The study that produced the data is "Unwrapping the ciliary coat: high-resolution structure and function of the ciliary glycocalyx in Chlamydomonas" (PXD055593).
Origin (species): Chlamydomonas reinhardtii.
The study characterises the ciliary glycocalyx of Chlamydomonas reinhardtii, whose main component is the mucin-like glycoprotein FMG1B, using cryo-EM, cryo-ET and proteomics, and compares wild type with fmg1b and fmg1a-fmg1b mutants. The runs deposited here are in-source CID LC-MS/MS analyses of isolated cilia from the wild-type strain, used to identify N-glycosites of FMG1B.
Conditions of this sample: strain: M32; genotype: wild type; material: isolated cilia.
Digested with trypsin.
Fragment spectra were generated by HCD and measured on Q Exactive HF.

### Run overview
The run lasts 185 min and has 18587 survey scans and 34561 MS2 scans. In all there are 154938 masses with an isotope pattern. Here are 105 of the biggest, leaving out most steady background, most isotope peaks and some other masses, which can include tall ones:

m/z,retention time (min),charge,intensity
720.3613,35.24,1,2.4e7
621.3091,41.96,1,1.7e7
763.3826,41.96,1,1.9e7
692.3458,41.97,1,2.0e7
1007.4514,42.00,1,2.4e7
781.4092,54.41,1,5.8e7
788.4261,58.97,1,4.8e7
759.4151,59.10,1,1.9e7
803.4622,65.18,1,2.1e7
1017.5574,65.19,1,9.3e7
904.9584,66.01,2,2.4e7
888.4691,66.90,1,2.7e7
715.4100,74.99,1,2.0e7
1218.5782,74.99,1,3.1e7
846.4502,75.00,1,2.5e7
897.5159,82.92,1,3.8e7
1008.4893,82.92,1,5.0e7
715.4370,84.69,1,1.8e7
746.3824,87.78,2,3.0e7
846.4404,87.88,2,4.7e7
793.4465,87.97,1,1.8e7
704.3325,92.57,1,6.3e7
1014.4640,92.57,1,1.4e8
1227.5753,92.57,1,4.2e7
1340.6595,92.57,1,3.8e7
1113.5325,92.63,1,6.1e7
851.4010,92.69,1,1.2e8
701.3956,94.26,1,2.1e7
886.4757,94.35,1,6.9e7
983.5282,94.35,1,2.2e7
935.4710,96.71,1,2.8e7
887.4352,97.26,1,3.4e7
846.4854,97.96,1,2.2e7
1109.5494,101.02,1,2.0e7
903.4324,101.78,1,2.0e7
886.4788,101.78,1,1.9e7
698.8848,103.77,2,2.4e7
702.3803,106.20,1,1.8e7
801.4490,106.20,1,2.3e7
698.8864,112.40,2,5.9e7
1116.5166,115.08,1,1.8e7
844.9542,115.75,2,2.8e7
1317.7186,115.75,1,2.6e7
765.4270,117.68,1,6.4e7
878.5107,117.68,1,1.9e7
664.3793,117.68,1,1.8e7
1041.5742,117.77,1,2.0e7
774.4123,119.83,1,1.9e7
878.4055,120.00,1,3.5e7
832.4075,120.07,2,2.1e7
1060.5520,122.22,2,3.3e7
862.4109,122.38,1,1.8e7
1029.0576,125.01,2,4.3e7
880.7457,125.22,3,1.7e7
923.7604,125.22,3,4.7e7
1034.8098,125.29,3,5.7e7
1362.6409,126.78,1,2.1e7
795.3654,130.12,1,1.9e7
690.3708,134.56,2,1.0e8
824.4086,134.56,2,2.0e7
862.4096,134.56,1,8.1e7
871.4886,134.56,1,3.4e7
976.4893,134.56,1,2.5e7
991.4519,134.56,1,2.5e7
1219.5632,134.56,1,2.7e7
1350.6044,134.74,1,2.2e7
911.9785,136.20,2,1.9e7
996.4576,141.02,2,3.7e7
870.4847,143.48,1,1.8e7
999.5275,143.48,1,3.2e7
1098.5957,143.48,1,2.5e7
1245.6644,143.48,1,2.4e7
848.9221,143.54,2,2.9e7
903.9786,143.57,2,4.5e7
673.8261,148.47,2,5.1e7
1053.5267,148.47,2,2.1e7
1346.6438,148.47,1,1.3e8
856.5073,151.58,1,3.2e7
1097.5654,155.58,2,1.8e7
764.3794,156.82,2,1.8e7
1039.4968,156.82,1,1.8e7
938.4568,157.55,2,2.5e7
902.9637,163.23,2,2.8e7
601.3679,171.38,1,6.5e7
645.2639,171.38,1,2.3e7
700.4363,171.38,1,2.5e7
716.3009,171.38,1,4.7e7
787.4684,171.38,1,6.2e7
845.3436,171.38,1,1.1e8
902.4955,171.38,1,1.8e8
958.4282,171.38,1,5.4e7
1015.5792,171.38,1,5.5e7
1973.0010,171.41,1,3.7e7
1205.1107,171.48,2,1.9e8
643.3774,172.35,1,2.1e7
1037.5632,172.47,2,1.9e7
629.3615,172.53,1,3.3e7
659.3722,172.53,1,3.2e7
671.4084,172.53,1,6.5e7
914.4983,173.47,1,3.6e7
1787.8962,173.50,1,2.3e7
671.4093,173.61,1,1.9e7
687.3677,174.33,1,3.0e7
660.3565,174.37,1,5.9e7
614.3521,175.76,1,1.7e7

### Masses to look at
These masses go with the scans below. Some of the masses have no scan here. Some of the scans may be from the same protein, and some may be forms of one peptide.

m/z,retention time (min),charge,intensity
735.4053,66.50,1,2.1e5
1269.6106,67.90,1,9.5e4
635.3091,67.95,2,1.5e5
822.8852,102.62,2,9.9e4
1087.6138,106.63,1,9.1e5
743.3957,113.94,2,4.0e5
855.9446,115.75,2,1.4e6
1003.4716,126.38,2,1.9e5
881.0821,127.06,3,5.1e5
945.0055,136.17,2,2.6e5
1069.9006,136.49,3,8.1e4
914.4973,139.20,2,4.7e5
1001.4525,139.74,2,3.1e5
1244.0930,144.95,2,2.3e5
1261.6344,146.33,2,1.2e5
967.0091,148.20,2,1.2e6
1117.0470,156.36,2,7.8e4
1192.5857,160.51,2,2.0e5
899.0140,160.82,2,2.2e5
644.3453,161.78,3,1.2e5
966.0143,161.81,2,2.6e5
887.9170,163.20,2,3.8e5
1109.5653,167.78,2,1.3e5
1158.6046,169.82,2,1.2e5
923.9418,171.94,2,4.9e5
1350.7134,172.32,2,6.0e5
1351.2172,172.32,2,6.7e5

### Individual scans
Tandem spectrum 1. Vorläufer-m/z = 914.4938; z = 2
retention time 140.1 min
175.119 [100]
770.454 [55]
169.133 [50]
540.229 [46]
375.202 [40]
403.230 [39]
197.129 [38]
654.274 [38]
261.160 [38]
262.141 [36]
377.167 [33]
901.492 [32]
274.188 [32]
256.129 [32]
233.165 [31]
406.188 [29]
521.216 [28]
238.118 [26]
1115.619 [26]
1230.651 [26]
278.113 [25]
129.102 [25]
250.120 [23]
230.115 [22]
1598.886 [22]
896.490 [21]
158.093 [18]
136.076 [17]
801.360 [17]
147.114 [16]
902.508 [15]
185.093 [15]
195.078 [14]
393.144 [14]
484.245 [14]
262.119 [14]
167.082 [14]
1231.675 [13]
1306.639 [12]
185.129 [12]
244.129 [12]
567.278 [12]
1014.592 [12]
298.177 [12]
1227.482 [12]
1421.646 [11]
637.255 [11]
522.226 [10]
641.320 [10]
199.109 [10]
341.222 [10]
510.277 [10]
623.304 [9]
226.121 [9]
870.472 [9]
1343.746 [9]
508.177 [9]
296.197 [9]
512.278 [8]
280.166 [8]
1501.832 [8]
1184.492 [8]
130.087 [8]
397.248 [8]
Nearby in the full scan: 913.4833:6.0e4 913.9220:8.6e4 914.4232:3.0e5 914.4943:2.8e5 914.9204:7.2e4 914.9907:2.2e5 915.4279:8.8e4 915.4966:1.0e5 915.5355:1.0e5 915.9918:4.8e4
Interpretation: TQPSALDTLMPAGGVTLR - 99%
Protein: Uncharacterized protein (CHLRE_14g630200v5, A0A2K3CYM6)
Ions assigned: y1-NH3 158.09 | y1 175.12 | int PAG 226.12 | b2 230.12 | int PSA-H2O 238.12 | int PSA 256.13 | int PSALD 484.25 | y8 770.45 | y9 901.49 | y10 1014.59 | y11 1115.62 | y12 1230.65 | y13 1343.75 | y15 1501.83 | y16 1598.89

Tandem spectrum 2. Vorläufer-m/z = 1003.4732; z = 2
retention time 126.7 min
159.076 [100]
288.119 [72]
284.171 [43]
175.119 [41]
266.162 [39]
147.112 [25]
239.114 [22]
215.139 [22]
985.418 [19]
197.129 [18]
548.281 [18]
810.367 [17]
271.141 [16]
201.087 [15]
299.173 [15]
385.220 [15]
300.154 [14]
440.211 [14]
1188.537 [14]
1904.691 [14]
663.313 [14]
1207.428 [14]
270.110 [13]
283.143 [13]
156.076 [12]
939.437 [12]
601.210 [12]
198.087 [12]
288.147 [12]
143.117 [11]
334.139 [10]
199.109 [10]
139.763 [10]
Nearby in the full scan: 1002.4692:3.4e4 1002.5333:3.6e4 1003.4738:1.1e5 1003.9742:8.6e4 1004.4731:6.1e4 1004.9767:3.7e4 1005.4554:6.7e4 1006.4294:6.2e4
Interpretation: SAEIGVNFYQSFDYTHK - 99%
Protein: Pyruvate kinase (CHLRE_05g234700v5, A0A2K3DST4)
Ions assigned: y1 147.11 | b2 159.08 | int AE 201.09 | int TH 239.11 | y2-H2O 266.16 | b3-H2O 270.11 | int GVN 271.14 | y2 284.17 | b3 288.12 | int EIG 300.15 | y3 385.22 | b5-H2O 440.21 | y4 548.28 | y5 663.31 | y6 810.37 | y9 1188.54

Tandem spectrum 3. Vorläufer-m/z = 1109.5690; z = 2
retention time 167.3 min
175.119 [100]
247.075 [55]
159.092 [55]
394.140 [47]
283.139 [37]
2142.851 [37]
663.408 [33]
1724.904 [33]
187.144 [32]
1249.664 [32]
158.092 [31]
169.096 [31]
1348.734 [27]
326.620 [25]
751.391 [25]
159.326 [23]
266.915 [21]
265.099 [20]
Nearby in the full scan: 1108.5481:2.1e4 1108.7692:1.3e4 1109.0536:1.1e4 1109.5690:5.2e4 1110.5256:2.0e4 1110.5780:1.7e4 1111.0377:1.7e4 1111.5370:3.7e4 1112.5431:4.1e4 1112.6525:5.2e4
Interpretation: MDFVAASFVQSQQDVLYIR as its M+1 isotope - 90%
Protein: Pyruvate kinase (CHLRE_05g234700v5, A0A2K3DST4)
Ions assigned: y1-NH3 158.09 | y1 175.12 | b2 247.08 | b3 394.14 | y5 663.41 | y10 1249.66 | y11 1348.73 | y15 1724.90

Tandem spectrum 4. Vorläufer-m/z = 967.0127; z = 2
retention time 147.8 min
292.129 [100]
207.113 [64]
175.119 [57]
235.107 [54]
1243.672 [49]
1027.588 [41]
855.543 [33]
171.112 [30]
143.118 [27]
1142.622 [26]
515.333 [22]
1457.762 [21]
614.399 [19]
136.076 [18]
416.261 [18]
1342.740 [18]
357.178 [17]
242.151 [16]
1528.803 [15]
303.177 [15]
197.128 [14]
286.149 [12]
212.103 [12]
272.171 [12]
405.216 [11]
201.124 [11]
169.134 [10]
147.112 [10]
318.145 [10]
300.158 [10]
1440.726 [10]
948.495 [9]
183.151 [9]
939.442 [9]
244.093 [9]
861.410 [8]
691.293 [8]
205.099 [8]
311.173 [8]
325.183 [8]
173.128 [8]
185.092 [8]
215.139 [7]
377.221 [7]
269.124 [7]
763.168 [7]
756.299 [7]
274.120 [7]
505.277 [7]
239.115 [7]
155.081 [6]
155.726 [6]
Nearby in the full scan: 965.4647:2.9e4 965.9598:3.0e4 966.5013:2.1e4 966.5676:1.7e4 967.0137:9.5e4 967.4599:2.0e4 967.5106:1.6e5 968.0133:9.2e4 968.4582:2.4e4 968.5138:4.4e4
Interpretation: SFGLADVTDGDQIVVLQR - 99%
Protein: Pyruvate kinase (CHLRE_05g234700v5, A0A2K3DST4)
Ions assigned: int GL-CO 143.12 | int GL 171.11 | int VT-CO 173.13 | y1 175.12 | int VT 201.12 | int FG 205.10 | a2 207.11 | b2 235.11 | int QI 242.15 | int DQ 244.09 | b3-H2O 274.12 | y2-NH3 286.15 | b3 292.13 | int LAD 300.16 | y2 303.18 | int DQI 357.18 | a4 377.22 | b4 405.22 | y3 416.26 | y4 515.33 | y5 614.40 | y7 855.54 | y9 1027.59 | y10 1142.62 | y11 1243.67 | y12 1342.74 | y13-NH3 1440.73 | y13 1457.76 | y14 1528.80

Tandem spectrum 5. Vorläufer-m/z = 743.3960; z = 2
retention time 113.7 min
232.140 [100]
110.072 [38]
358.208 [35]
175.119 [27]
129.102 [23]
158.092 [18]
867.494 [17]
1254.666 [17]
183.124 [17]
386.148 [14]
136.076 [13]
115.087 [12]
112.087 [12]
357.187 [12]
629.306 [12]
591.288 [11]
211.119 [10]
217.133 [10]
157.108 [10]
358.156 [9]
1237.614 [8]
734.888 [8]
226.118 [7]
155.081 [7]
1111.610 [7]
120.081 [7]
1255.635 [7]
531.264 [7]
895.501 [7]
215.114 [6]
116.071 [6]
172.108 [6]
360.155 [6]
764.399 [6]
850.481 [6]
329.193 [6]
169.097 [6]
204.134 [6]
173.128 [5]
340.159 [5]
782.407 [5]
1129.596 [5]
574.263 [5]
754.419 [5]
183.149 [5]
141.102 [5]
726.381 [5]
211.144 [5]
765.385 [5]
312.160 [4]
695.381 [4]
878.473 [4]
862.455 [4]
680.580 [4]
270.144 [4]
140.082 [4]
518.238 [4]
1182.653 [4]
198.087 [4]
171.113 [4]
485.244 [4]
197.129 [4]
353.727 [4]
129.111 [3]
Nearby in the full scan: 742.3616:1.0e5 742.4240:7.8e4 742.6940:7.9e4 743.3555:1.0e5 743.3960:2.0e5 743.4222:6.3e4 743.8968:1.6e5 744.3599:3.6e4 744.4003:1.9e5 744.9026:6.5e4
Interpretation: RAEGPLASLPFDGR - 99%
Protein: Uncharacterized protein (CHLRE_17g724400v5, A8J6L0)
Ions assigned: imm(R-NH3) 112.09 | imm(F) 120.08 | a1 129.11 | int GP 155.08 | y1-H2O 157.11 | y1-NH3 158.09 | y1 175.12 | int PL-CO 183.15 | b2-NH3 211.12 | int PL 211.14 | y2-NH3 215.11 | y2 232.14 | a3 329.19 | b3-NH3 340.16 | b3 357.19 | int PFD 360.16 | y5-NH3 574.26 | y5 591.29 | b7 695.38 | p-NH3++ 734.89 | a8 754.42 | b8-H2O 764.40 | b8-NH3 765.39 | b8 782.41 | b9-NH3 878.47 | b9 895.50 | y11 1129.60 | b12-NH3 1237.61 | b12 1254.67

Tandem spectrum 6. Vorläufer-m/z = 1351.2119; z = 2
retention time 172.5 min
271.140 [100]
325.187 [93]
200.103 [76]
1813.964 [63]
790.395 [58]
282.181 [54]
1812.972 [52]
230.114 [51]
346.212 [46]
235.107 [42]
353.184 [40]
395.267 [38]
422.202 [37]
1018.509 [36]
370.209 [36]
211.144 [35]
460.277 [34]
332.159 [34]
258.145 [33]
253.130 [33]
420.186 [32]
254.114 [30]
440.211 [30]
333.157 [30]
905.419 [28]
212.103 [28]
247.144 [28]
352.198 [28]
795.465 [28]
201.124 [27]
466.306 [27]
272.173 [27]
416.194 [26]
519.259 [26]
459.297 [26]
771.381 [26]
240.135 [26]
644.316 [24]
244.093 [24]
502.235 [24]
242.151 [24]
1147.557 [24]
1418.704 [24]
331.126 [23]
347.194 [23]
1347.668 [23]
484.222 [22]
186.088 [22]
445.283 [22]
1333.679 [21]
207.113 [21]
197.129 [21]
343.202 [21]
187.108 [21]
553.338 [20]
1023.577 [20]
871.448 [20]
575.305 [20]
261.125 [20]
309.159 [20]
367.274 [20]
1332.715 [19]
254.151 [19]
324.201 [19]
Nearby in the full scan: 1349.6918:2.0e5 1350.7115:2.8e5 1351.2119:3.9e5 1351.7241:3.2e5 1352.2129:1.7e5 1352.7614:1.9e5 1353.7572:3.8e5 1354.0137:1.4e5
Interpretation: QAAVSFGQVPLALASLELDSQDLAEK as its M+1 isotope - 98%
Protein: Pyruvate kinase (CHLRE_05g234700v5, A0A2K3DST4)
Ions assigned: b2 200.10 | int AAV 242.15 | b3-H2O 253.13 | b3-NH3 254.11 | y2-H2O 258.15 | b3 271.14 | int PLA 282.18 | int QVP 325.19 | int DSQ 331.13 | int FGQ 333.16 | y3 347.19 | b4-H2O 352.20 | b4-NH3 353.18 | b4 370.21 | int PLAL 395.27 | int SFGQ 420.19 | b5-NH3 440.21 | y4 460.28 | int PLALA 466.31 | int PLALAS 553.34 | y5 575.31 | b8-H2O 771.38 | y7 790.40 | y8 905.42 | y9 1018.51 | y10 1147.56 | y12 1347.67 | y13 1418.70 | y17 1812.97 | y17 iso1 1813.96

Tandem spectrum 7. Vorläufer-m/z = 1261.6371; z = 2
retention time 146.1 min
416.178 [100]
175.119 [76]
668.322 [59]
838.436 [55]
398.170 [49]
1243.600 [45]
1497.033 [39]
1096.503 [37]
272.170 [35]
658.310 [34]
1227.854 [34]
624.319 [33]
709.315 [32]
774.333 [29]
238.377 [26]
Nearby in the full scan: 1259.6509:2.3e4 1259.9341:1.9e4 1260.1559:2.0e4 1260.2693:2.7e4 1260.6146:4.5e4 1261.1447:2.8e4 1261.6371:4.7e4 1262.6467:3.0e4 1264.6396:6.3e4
Interpretation: DGKDIELEAGQSIVVEAVGAEYTK as its M+1 isotope - 55%; alternatively DGKDIELEAGQ[+0.9840]SIVVEAVGAEYTK - 5%; alternatively something unlisted - 40%
Protein: Pyruvate kinase (CHLRE_05g234700v5, A0A2K3DST4), if the peptide is right
Ions assigned, taking the likeliest candidate: b4-H2O 398.17 | b4 416.18 | b6 658.31 | y6 668.32 | y8 838.44 | b12 1243.60

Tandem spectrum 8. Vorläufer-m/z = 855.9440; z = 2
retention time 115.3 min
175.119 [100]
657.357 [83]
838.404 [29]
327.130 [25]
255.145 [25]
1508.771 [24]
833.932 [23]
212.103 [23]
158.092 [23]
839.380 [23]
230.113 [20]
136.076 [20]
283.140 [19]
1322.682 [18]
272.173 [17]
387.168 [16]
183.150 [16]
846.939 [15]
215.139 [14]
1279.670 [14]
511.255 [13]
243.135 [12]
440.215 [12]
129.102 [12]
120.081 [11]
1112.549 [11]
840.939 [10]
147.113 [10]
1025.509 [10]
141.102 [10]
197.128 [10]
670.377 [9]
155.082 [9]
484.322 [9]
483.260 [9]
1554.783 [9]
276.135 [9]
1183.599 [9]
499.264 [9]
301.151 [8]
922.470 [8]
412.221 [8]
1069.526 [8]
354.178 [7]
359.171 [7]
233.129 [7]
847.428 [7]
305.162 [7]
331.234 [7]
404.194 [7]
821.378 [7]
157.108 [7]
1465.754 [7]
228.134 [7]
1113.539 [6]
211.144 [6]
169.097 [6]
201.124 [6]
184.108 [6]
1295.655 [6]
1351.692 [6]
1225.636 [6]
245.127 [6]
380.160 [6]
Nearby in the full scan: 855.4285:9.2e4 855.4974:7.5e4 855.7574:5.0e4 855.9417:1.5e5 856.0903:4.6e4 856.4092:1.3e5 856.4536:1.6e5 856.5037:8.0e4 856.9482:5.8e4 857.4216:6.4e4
Interpretation: PAGDVRDLAADVVADAR - 40%; alternatively something unlisted - 60%
Protein: Pyruvate kinase (CHLRE_05g234700v5, A0A2K3DST4), if the peptide is right
Ions assigned: a2 141.10 | y1-H2O 157.11 | y1-NH3 158.09 | b2 169.10 | y1 175.12 | a5 412.22 | b5 440.22 | p-H2O++ 846.94 | p-NH3++ 847.43 | b13 1279.67 | b15 1465.75

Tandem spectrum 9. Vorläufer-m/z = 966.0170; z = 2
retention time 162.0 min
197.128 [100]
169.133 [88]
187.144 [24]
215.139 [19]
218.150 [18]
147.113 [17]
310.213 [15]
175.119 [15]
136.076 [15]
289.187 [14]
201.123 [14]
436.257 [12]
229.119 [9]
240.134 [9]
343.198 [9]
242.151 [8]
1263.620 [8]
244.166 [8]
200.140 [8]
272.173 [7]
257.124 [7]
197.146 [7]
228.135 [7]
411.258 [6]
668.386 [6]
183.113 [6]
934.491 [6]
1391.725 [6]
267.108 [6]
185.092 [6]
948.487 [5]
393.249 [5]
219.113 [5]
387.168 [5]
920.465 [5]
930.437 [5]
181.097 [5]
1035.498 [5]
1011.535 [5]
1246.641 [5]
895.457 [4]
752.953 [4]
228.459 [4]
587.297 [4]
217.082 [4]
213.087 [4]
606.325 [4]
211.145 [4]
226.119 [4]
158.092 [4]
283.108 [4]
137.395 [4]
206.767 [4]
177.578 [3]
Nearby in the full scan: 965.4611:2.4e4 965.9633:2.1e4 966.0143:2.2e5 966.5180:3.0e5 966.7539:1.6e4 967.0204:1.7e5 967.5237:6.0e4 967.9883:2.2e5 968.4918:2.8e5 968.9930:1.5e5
Interpretation: PVLTEKDIDDLQQFAAK - 99%
Protein: Pyruvate kinase (CHLRE_05g234700v5, A0A2K3DST4)
Ions assigned: y1 147.11 | a2 169.13 | int LT-CO 187.14 | b2 197.13 | y2-H2O 200.14 | y2-NH3 201.12 | int LT 215.14 | y2 218.15 | int FA 219.11 | int DI 229.12 | int LQ 242.15 | int QQ 257.12 | y3 289.19 | b3 310.21 | b4-H2O 393.25 | b4 411.26 | y4 436.26 | b9 1011.54 | y11 1263.62 | y12 1391.73

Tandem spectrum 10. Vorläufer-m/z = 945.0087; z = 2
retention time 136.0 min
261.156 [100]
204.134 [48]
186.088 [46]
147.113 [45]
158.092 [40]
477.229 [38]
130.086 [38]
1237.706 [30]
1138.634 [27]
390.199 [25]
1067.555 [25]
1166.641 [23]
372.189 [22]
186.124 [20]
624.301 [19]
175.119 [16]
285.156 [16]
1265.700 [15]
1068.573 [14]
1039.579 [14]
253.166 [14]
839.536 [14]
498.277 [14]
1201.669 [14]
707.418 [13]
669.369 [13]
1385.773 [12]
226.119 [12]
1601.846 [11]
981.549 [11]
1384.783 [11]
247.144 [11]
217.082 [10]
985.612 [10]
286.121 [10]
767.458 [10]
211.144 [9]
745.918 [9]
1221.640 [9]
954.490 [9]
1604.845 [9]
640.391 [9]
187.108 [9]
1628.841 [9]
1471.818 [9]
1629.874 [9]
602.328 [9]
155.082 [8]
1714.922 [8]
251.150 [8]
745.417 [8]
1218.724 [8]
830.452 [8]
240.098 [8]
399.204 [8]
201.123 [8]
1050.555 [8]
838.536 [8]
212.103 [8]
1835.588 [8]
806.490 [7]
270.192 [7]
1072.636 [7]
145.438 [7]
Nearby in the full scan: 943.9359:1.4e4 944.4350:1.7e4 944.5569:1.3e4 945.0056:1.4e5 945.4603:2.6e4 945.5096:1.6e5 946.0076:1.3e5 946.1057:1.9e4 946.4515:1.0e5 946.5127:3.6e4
Interpretation: NAVDIRPGMIVVFSEGGK - 99%
Protein: Pyruvate kinase (CHLRE_05g234700v5, A0A2K3DST4)
Ions assigned: y1-NH3 130.09 | y1 147.11 | int PG 155.08 | a2 158.09 | b2 186.09 | y2-H2O 186.12 | y2-NH3 187.11 | y2 204.13 | int SE 217.08 | int VF 247.14 | y3 261.16 | int IR 270.19 | b3 285.16 | int PGM 286.12 | y4-H2O 372.19 | y4 390.20 | int PGMI 399.20 | y5 477.23 | int PGMIV 498.28 | y6 624.30 | b6 669.37 | y14++ 745.42 | y14++ iso1 745.92 | b9 954.49 | a10 1039.58 | b10-NH3 1050.56 | b10 1067.56 | a11 1138.63 | b11 1166.64 | a12 1237.71 | b12 1265.70 | y14-H2O 1471.82 | y15 1604.85 | b15 1628.84

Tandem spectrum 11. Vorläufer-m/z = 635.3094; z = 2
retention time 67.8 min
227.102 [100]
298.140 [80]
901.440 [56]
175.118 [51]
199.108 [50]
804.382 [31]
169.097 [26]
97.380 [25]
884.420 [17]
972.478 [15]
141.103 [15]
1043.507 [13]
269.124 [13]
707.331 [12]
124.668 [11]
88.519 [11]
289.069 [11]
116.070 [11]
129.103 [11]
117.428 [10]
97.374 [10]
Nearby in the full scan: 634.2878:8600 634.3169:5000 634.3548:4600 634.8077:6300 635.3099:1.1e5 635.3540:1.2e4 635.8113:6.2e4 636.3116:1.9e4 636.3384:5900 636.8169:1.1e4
Interpretation: PEAAPPAASSSER - 99%
Protein: Uncharacterized protein (CHLRE_14g630200v5, A0A2K3CYM6)
Ions assigned: int AP-CO 141.10 | int AP 169.10 | y1 175.12 | a2 199.11 | b2 227.10 | b3 298.14 | y7 707.33 | y8 804.38 | y9-NH3 884.42 | y9 901.44 | y10 972.48 | y11 1043.51

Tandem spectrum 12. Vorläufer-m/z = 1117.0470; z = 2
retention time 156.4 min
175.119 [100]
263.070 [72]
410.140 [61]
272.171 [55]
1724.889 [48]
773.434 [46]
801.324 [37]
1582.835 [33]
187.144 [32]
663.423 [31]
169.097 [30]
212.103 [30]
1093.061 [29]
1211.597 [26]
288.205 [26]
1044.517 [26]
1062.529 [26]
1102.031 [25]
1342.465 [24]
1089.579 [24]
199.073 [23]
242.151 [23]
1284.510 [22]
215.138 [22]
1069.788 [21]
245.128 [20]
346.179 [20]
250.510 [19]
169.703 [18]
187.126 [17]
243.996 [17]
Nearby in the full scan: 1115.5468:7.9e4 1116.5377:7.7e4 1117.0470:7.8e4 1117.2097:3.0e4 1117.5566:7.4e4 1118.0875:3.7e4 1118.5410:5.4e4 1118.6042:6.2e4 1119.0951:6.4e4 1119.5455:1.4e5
Interpretation: M[+15.9949]DFVAASFVQSQQDVLYIR - 90%
Protein: Pyruvate kinase (CHLRE_05g234700v5, A0A2K3DST4)
Ions assigned: y1 175.12 | b2-CH4SO 199.07 | int VAA 242.15 | b2 263.07 | y2 288.21 | b3 410.14 | y5 663.42 | y13 1582.84 | y15 1724.89

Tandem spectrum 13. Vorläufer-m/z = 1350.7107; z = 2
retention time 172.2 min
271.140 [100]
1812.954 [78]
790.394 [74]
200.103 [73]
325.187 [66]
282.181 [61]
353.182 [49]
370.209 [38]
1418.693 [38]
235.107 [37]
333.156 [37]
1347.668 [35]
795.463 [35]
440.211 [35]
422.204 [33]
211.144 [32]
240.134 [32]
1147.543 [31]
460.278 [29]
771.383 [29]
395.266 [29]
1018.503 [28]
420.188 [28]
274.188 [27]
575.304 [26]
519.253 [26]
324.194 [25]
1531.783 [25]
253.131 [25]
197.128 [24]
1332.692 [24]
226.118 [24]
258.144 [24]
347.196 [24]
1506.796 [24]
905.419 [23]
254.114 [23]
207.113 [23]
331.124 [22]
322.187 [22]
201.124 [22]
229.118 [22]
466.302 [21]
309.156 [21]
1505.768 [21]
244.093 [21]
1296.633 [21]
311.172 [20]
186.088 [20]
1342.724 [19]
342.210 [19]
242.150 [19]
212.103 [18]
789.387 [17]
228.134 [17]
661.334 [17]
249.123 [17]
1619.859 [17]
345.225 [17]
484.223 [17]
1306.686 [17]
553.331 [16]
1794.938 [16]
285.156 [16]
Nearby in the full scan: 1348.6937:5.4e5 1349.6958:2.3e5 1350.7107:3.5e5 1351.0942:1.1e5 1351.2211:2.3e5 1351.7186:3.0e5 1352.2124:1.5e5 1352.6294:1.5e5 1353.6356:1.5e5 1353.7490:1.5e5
Interpretation: QAAVSFGQVPLALASLELDSQDLAEK - 99%
Protein: Pyruvate kinase (CHLRE_05g234700v5, A0A2K3DST4)
Ions assigned: int GQ 186.09 | int VP 197.13 | b2 200.10 | int SL 201.12 | int SF-CO 207.11 | int PL 211.14 | int QV 228.13 | int LD 229.12 | int SF 235.11 | int AAV 242.15 | int QD 244.09 | b3-H2O 253.13 | b3-NH3 254.11 | y2-H2O 258.14 | b3 271.14 | int PLA 282.18 | int GQV 285.16 | int QVP 325.19 | int DSQ 331.12 | int FGQ 333.16 | y3 347.20 | b4-NH3 353.18 | b4 370.21 | int PLAL 395.27 | int SFGQ 420.19 | b5-NH3 440.21 | y4 460.28 | int PLALA 466.30 | int PLALAS 553.33 | y5 575.30 | b7 661.33 | b8-H2O 771.38 | b8 789.39 | y7 790.39 | y8 905.42 | y9 1018.50 | y10 1147.54 | y12 1347.67 | y13 1418.69 | y14 1531.78 | y17-H2O 1794.94 | y17 1812.95

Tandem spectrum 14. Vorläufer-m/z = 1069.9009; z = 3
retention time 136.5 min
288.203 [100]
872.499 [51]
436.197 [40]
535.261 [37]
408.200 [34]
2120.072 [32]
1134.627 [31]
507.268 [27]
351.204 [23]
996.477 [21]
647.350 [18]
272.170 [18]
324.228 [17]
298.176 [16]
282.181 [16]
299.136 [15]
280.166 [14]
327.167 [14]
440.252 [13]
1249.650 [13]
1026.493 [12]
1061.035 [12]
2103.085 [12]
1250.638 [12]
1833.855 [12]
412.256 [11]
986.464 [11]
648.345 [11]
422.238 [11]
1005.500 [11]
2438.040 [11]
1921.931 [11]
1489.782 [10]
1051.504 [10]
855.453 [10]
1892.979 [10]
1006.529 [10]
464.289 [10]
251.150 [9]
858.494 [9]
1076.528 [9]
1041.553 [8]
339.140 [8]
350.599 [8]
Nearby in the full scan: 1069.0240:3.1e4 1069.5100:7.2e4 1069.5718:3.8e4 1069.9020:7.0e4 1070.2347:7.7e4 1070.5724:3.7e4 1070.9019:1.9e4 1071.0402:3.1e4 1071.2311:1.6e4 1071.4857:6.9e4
Interpretation: ASAPLLPSNHVPTITTYGHDYVPKPFDLR as its M+1 isotope - 65%; alternatively ASAPLLPSN[+0.9840]HVPTITTYGHDYVPKPFDLR - 25%
Protein: Uncharacterized protein (CHLRE_17g724400v5, A8J6L0)
Ions assigned, taking the likeliest candidate: int LPS-H2O 280.17 | int APL 282.18 | y2 288.20 | int LPS 298.18 | int PSN 299.14 | int PLL 324.23 | b4 327.17 | int SNH 339.14 | a5 412.26 | b5-H2O 422.24 | int PSNH 436.20 | b5 440.25 | int PSNHV 535.26 | y5 647.35 | y7 872.50 | y9 1134.63 | y10 1249.65 | y18-NH3 2103.09 | y18 2120.07

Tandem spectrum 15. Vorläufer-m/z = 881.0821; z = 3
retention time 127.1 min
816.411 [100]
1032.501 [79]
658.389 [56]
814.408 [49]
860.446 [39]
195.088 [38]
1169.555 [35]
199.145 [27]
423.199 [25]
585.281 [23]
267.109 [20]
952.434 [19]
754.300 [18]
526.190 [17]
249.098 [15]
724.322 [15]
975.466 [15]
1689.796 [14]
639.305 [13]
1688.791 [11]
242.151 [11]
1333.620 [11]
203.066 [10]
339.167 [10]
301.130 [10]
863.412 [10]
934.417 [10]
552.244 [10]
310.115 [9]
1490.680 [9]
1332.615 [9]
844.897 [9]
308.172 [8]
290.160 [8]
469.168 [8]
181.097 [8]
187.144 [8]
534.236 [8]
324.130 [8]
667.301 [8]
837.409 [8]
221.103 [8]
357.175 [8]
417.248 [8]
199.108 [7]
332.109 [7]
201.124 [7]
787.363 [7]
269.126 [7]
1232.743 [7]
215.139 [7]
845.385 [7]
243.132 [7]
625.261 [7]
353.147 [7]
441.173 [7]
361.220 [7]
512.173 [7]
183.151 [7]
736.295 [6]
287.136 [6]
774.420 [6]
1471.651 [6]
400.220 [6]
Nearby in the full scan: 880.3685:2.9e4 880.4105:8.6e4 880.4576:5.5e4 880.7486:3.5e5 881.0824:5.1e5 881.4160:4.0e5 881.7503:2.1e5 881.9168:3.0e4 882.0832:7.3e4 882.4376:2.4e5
Interpretation: not identified

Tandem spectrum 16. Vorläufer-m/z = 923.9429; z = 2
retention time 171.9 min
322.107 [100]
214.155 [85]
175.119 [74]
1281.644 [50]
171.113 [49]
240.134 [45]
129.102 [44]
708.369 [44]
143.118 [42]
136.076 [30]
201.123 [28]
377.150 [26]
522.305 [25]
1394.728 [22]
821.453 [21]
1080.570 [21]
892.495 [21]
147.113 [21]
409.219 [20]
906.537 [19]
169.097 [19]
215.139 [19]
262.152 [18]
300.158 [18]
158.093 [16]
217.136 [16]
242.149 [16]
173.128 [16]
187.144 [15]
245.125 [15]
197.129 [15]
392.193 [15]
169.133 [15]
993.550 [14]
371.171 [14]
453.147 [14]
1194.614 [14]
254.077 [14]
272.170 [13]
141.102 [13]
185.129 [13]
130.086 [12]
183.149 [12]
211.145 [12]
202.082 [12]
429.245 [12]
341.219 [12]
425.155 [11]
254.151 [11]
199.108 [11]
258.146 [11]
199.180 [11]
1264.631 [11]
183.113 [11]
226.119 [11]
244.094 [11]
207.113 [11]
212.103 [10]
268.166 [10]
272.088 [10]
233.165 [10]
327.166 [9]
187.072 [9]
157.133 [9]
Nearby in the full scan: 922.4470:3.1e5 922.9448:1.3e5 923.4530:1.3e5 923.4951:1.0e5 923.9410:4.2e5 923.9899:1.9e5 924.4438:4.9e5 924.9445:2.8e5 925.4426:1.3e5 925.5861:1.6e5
Interpretation: none found

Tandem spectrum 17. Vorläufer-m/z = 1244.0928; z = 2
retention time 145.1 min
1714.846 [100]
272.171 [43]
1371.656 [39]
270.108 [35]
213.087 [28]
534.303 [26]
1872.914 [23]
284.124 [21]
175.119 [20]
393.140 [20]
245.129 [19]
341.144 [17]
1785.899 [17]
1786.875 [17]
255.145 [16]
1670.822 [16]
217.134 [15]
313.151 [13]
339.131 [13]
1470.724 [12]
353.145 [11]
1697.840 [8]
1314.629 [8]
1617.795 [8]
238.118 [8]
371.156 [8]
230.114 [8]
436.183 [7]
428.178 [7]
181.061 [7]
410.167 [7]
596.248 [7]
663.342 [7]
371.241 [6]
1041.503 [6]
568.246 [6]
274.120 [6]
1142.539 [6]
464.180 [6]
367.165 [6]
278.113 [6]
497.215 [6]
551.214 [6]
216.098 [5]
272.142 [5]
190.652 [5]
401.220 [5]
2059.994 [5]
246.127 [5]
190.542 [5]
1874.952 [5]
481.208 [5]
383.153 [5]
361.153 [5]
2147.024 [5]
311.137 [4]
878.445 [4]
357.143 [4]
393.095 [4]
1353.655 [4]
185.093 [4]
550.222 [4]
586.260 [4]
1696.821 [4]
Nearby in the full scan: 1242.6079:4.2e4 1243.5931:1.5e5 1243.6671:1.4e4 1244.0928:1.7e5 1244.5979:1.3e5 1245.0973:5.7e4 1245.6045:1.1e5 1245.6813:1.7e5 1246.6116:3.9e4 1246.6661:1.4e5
Interpretation: GPDASWSAPFVGATTYNTEYVPR as its M+1 isotope - 99%
Protein: Uncharacterized protein (CHLRE_17g724400v5, A8J6L0)
Ions assigned: y1 175.12 | int PD-CO 185.09 | int PD 213.09 | int NT 216.10 | int PF-CO 217.13 | int GAT 230.11 | int PF 245.13 | y2-NH3 255.15 | b3 270.11 | y2 272.17 | int SW 274.12 | int YN 278.11 | int PDA 284.12 | a4 313.15 | b4 341.14 | int SWS 361.15 | int PDAS 371.16 | y3 371.24 | int PFVG 401.22 | b5-H2O 410.17 | b5 428.18 | y4 534.30 | b6-H2O 596.25 | y5 663.34 | y7 878.45 | y8 1041.50 | y9 1142.54 | y11 1314.63 | y12-H2O 1353.66 | y12 1371.66 | y13 1470.72 | y14 1617.80 | y15-H2O 1696.82 | y15 1714.85 | y16 1785.90 | y17 1872.91

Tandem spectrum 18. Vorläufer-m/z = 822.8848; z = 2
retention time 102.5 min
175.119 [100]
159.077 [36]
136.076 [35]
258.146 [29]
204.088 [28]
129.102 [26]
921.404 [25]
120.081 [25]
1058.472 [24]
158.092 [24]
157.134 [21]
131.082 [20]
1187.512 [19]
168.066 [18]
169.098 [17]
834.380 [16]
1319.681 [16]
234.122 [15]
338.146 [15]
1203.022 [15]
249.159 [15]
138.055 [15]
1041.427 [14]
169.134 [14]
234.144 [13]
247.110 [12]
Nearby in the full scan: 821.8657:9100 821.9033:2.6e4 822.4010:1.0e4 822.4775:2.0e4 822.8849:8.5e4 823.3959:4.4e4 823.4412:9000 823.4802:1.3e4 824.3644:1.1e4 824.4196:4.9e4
Interpretation: SAVSLEHSSWEQER - 99%
Protein: Uncharacterized protein (CHLRE_14g630200v5, A0A2K3CYM6)
Ions assigned: a2 131.08 | y1-NH3 158.09 | b2 159.08 | y1 175.12 | b3 258.15 | y6 834.38 | y7 921.40 | y8-NH3 1041.43 | y8 1058.47 | y9 1187.51

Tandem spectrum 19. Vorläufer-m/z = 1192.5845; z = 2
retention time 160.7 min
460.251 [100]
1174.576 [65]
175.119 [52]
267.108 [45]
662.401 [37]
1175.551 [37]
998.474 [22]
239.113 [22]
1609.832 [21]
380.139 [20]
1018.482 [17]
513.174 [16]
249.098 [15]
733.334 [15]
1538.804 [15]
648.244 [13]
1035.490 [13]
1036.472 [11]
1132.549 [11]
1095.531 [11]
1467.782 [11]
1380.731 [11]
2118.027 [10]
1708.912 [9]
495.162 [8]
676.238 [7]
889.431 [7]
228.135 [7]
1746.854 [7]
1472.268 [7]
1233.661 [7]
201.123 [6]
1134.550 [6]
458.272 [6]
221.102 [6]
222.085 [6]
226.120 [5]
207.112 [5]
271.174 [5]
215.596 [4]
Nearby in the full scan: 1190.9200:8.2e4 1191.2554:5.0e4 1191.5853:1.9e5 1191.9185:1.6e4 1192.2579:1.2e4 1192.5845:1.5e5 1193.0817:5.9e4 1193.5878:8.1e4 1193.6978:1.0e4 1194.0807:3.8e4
Interpretation: HEMDYVAASFVQSAADVQFIR - 99%
Protein: Pyruvate kinase (CHLRE_05g234700v5, A0A2K3DST4)
Ions assigned: y1 175.12 | int VQ 228.14 | a2 239.11 | b2-H2O 249.10 | b2 267.11 | y2-NH3 271.17 | b3-H2O 380.14 | b4-H2O 495.16 | b4 513.17 | a5 648.24 | y5 662.40 | b5 676.24 | b13++ 733.33 | y11 1233.66 | y12 1380.73 | y13 1467.78 | y14 1538.80 | y15 1609.83 | y16 1708.91 | y19 2118.03

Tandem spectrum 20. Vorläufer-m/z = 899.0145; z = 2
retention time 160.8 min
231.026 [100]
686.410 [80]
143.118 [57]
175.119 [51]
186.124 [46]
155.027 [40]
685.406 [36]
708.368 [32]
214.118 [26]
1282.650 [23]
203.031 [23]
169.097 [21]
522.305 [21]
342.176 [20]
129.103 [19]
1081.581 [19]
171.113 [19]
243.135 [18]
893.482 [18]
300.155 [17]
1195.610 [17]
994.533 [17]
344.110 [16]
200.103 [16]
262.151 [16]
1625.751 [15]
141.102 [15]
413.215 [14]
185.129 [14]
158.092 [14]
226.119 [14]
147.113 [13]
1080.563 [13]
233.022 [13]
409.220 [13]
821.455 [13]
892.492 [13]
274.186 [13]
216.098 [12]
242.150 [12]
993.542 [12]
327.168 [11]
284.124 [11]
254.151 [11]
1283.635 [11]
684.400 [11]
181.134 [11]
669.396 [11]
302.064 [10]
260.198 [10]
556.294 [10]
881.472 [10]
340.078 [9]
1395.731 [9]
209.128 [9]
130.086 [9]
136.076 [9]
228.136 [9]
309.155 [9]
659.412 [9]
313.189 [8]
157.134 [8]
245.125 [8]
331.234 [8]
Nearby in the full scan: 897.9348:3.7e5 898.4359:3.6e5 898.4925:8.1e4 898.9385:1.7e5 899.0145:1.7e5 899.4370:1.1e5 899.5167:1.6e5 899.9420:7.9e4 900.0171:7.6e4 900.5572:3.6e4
Interpretation: NVQALEIELQSQLALK - 80%; alternatively something unlisted - 20%
Protein: Keratin, type I cytoskeletal 10 (KRT10, P13645, Homo sapiens) (or a close relative), a common contaminant, if the peptide is right
Ions assigned: y1-H2O 129.10 | y1-NH3 130.09 | y1 147.11 | a2 186.12 | b2 214.12 | y2 260.20 | y3 331.23 | b3 342.18 | b4 413.22 | y6 659.41 | y12-NH3++ 684.40

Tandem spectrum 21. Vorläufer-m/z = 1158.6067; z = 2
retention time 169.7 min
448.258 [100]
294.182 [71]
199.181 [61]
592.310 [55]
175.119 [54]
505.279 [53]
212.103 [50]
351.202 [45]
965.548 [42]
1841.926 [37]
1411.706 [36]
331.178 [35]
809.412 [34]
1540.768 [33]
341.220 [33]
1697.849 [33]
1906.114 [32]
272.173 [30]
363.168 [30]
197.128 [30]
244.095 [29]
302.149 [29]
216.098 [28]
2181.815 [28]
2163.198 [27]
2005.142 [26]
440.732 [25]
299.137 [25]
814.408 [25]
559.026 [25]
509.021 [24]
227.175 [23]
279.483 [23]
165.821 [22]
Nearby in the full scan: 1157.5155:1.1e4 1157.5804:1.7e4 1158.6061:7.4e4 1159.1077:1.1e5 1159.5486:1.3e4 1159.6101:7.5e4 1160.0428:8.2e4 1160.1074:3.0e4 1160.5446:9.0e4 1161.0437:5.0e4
Interpretation: ILNEFDPDRTPLEALSGPGFK - 90%
Protein: Uncharacterized protein (CHLRE_14g630200v5, A0A2K3CYM6)
Ions assigned: a2 199.18 | int GPG 212.10 | int NE-CO 216.10 | b2 227.18 | int NE 244.10 | y2 294.18 | int SGPG 299.14 | int PGF 302.15 | b3 341.22 | y3 351.20 | y4 448.26 | y5 505.28 | y6 592.31 | b13 1540.77

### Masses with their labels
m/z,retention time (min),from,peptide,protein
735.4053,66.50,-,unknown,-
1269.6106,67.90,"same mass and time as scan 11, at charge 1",PEAAPPAASSSER,Uncharacterized protein (A0A2K3CYM6)
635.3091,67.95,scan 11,PEAAPPAASSSER,Uncharacterized protein (A0A2K3CYM6)
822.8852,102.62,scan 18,SAVSLEHSSWEQER,Uncharacterized protein (A0A2K3CYM6)
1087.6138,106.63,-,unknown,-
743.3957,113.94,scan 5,RAEGPLASLPFDGR,Uncharacterized protein (A8J6L0)
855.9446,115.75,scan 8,PAGDVRDLAADVVADAR (only a guess),"Pyruvate kinase (A0A2K3DST4), if the peptide is right"
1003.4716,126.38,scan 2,SAEIGVNFYQSFDYTHK,Pyruvate kinase (A0A2K3DST4)
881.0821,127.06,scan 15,unknown,-
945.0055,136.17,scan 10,NAVDIRPGMIVVFSEGGK,Pyruvate kinase (A0A2K3DST4)
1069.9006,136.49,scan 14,ASAPLLPSNHVPTITTYGHDYVPKPFDLR as its M+1 isotope (uncertain),Uncharacterized protein (A8J6L0)
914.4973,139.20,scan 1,TQPSALDTLMPAGGVTLR,Uncharacterized protein (A0A2K3CYM6)
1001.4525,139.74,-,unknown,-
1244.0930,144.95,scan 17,GPDASWSAPFVGATTYNTEYVPR as its M+1 isotope,Uncharacterized protein (A8J6L0)
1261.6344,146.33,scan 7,DGKDIELEAGQSIVVEAVGAEYTK as its M+1 isotope (uncertain),"Pyruvate kinase (A0A2K3DST4), if the peptide is right"
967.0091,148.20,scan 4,SFGLADVTDGDQIVVLQR,Pyruvate kinase (A0A2K3DST4)
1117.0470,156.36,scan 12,M[+15.9949]DFVAASFVQSQQDVLYIR,Pyruvate kinase (A0A2K3DST4)
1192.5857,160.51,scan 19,HEMDYVAASFVQSAADVQFIR,Pyruvate kinase (A0A2K3DST4)
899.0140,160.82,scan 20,NVQALEIELQSQLALK (uncertain),"KRT10 of Homo sapiens (or a close relative), a contaminant, if the peptide is right"
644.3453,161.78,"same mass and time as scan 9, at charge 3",PVLTEKDIDDLQQFAAK,Pyruvate kinase (A0A2K3DST4)
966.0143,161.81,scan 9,PVLTEKDIDDLQQFAAK,Pyruvate kinase (A0A2K3DST4)
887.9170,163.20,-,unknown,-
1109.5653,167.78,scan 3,MDFVAASFVQSQQDVLYIR as its M+1 isotope,Pyruvate kinase (A0A2K3DST4)
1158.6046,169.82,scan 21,ILNEFDPDRTPLEALSGPGFK,Uncharacterized protein (A0A2K3CYM6)
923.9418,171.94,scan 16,unknown,-
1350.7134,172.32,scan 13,QAAVSFGQVPLALASLELDSQDLAEK,Pyruvate kinase (A0A2K3DST4)
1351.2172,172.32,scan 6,QAAVSFGQVPLALASLELDSQDLAEK as its M+1 isotope,Pyruvate kinase (A0A2K3DST4)

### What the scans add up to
- Scans 1, 11, 18 and 21: 4 peptides of Uncharacterized protein (CHLRE_14g630200v5, A0A2K3CYM6). These scans cover residues 92-105, 121-133, 287-307 and 380-397 of its 649 residues.
- Scans 2, 3, 4, 6, 9, 10, 12, 13 and 19: 7 peptides of Pyruvate kinase (CHLRE_05g234700v5, A0A2K3DST4). These scans cover residues 335-351, 601-626, 923-943, 1184-1201, 1461-1479, 1609-1625 and 1644-1661 of its 2306 residues. Scans 7 and 8 may belong here too.
- Scans 5, 14 and 17: 3 peptides of Uncharacterized protein (CHLRE_17g724400v5, A8J6L0). These scans cover residues 113-126, 146-168 and 208-236 of its 286 residues.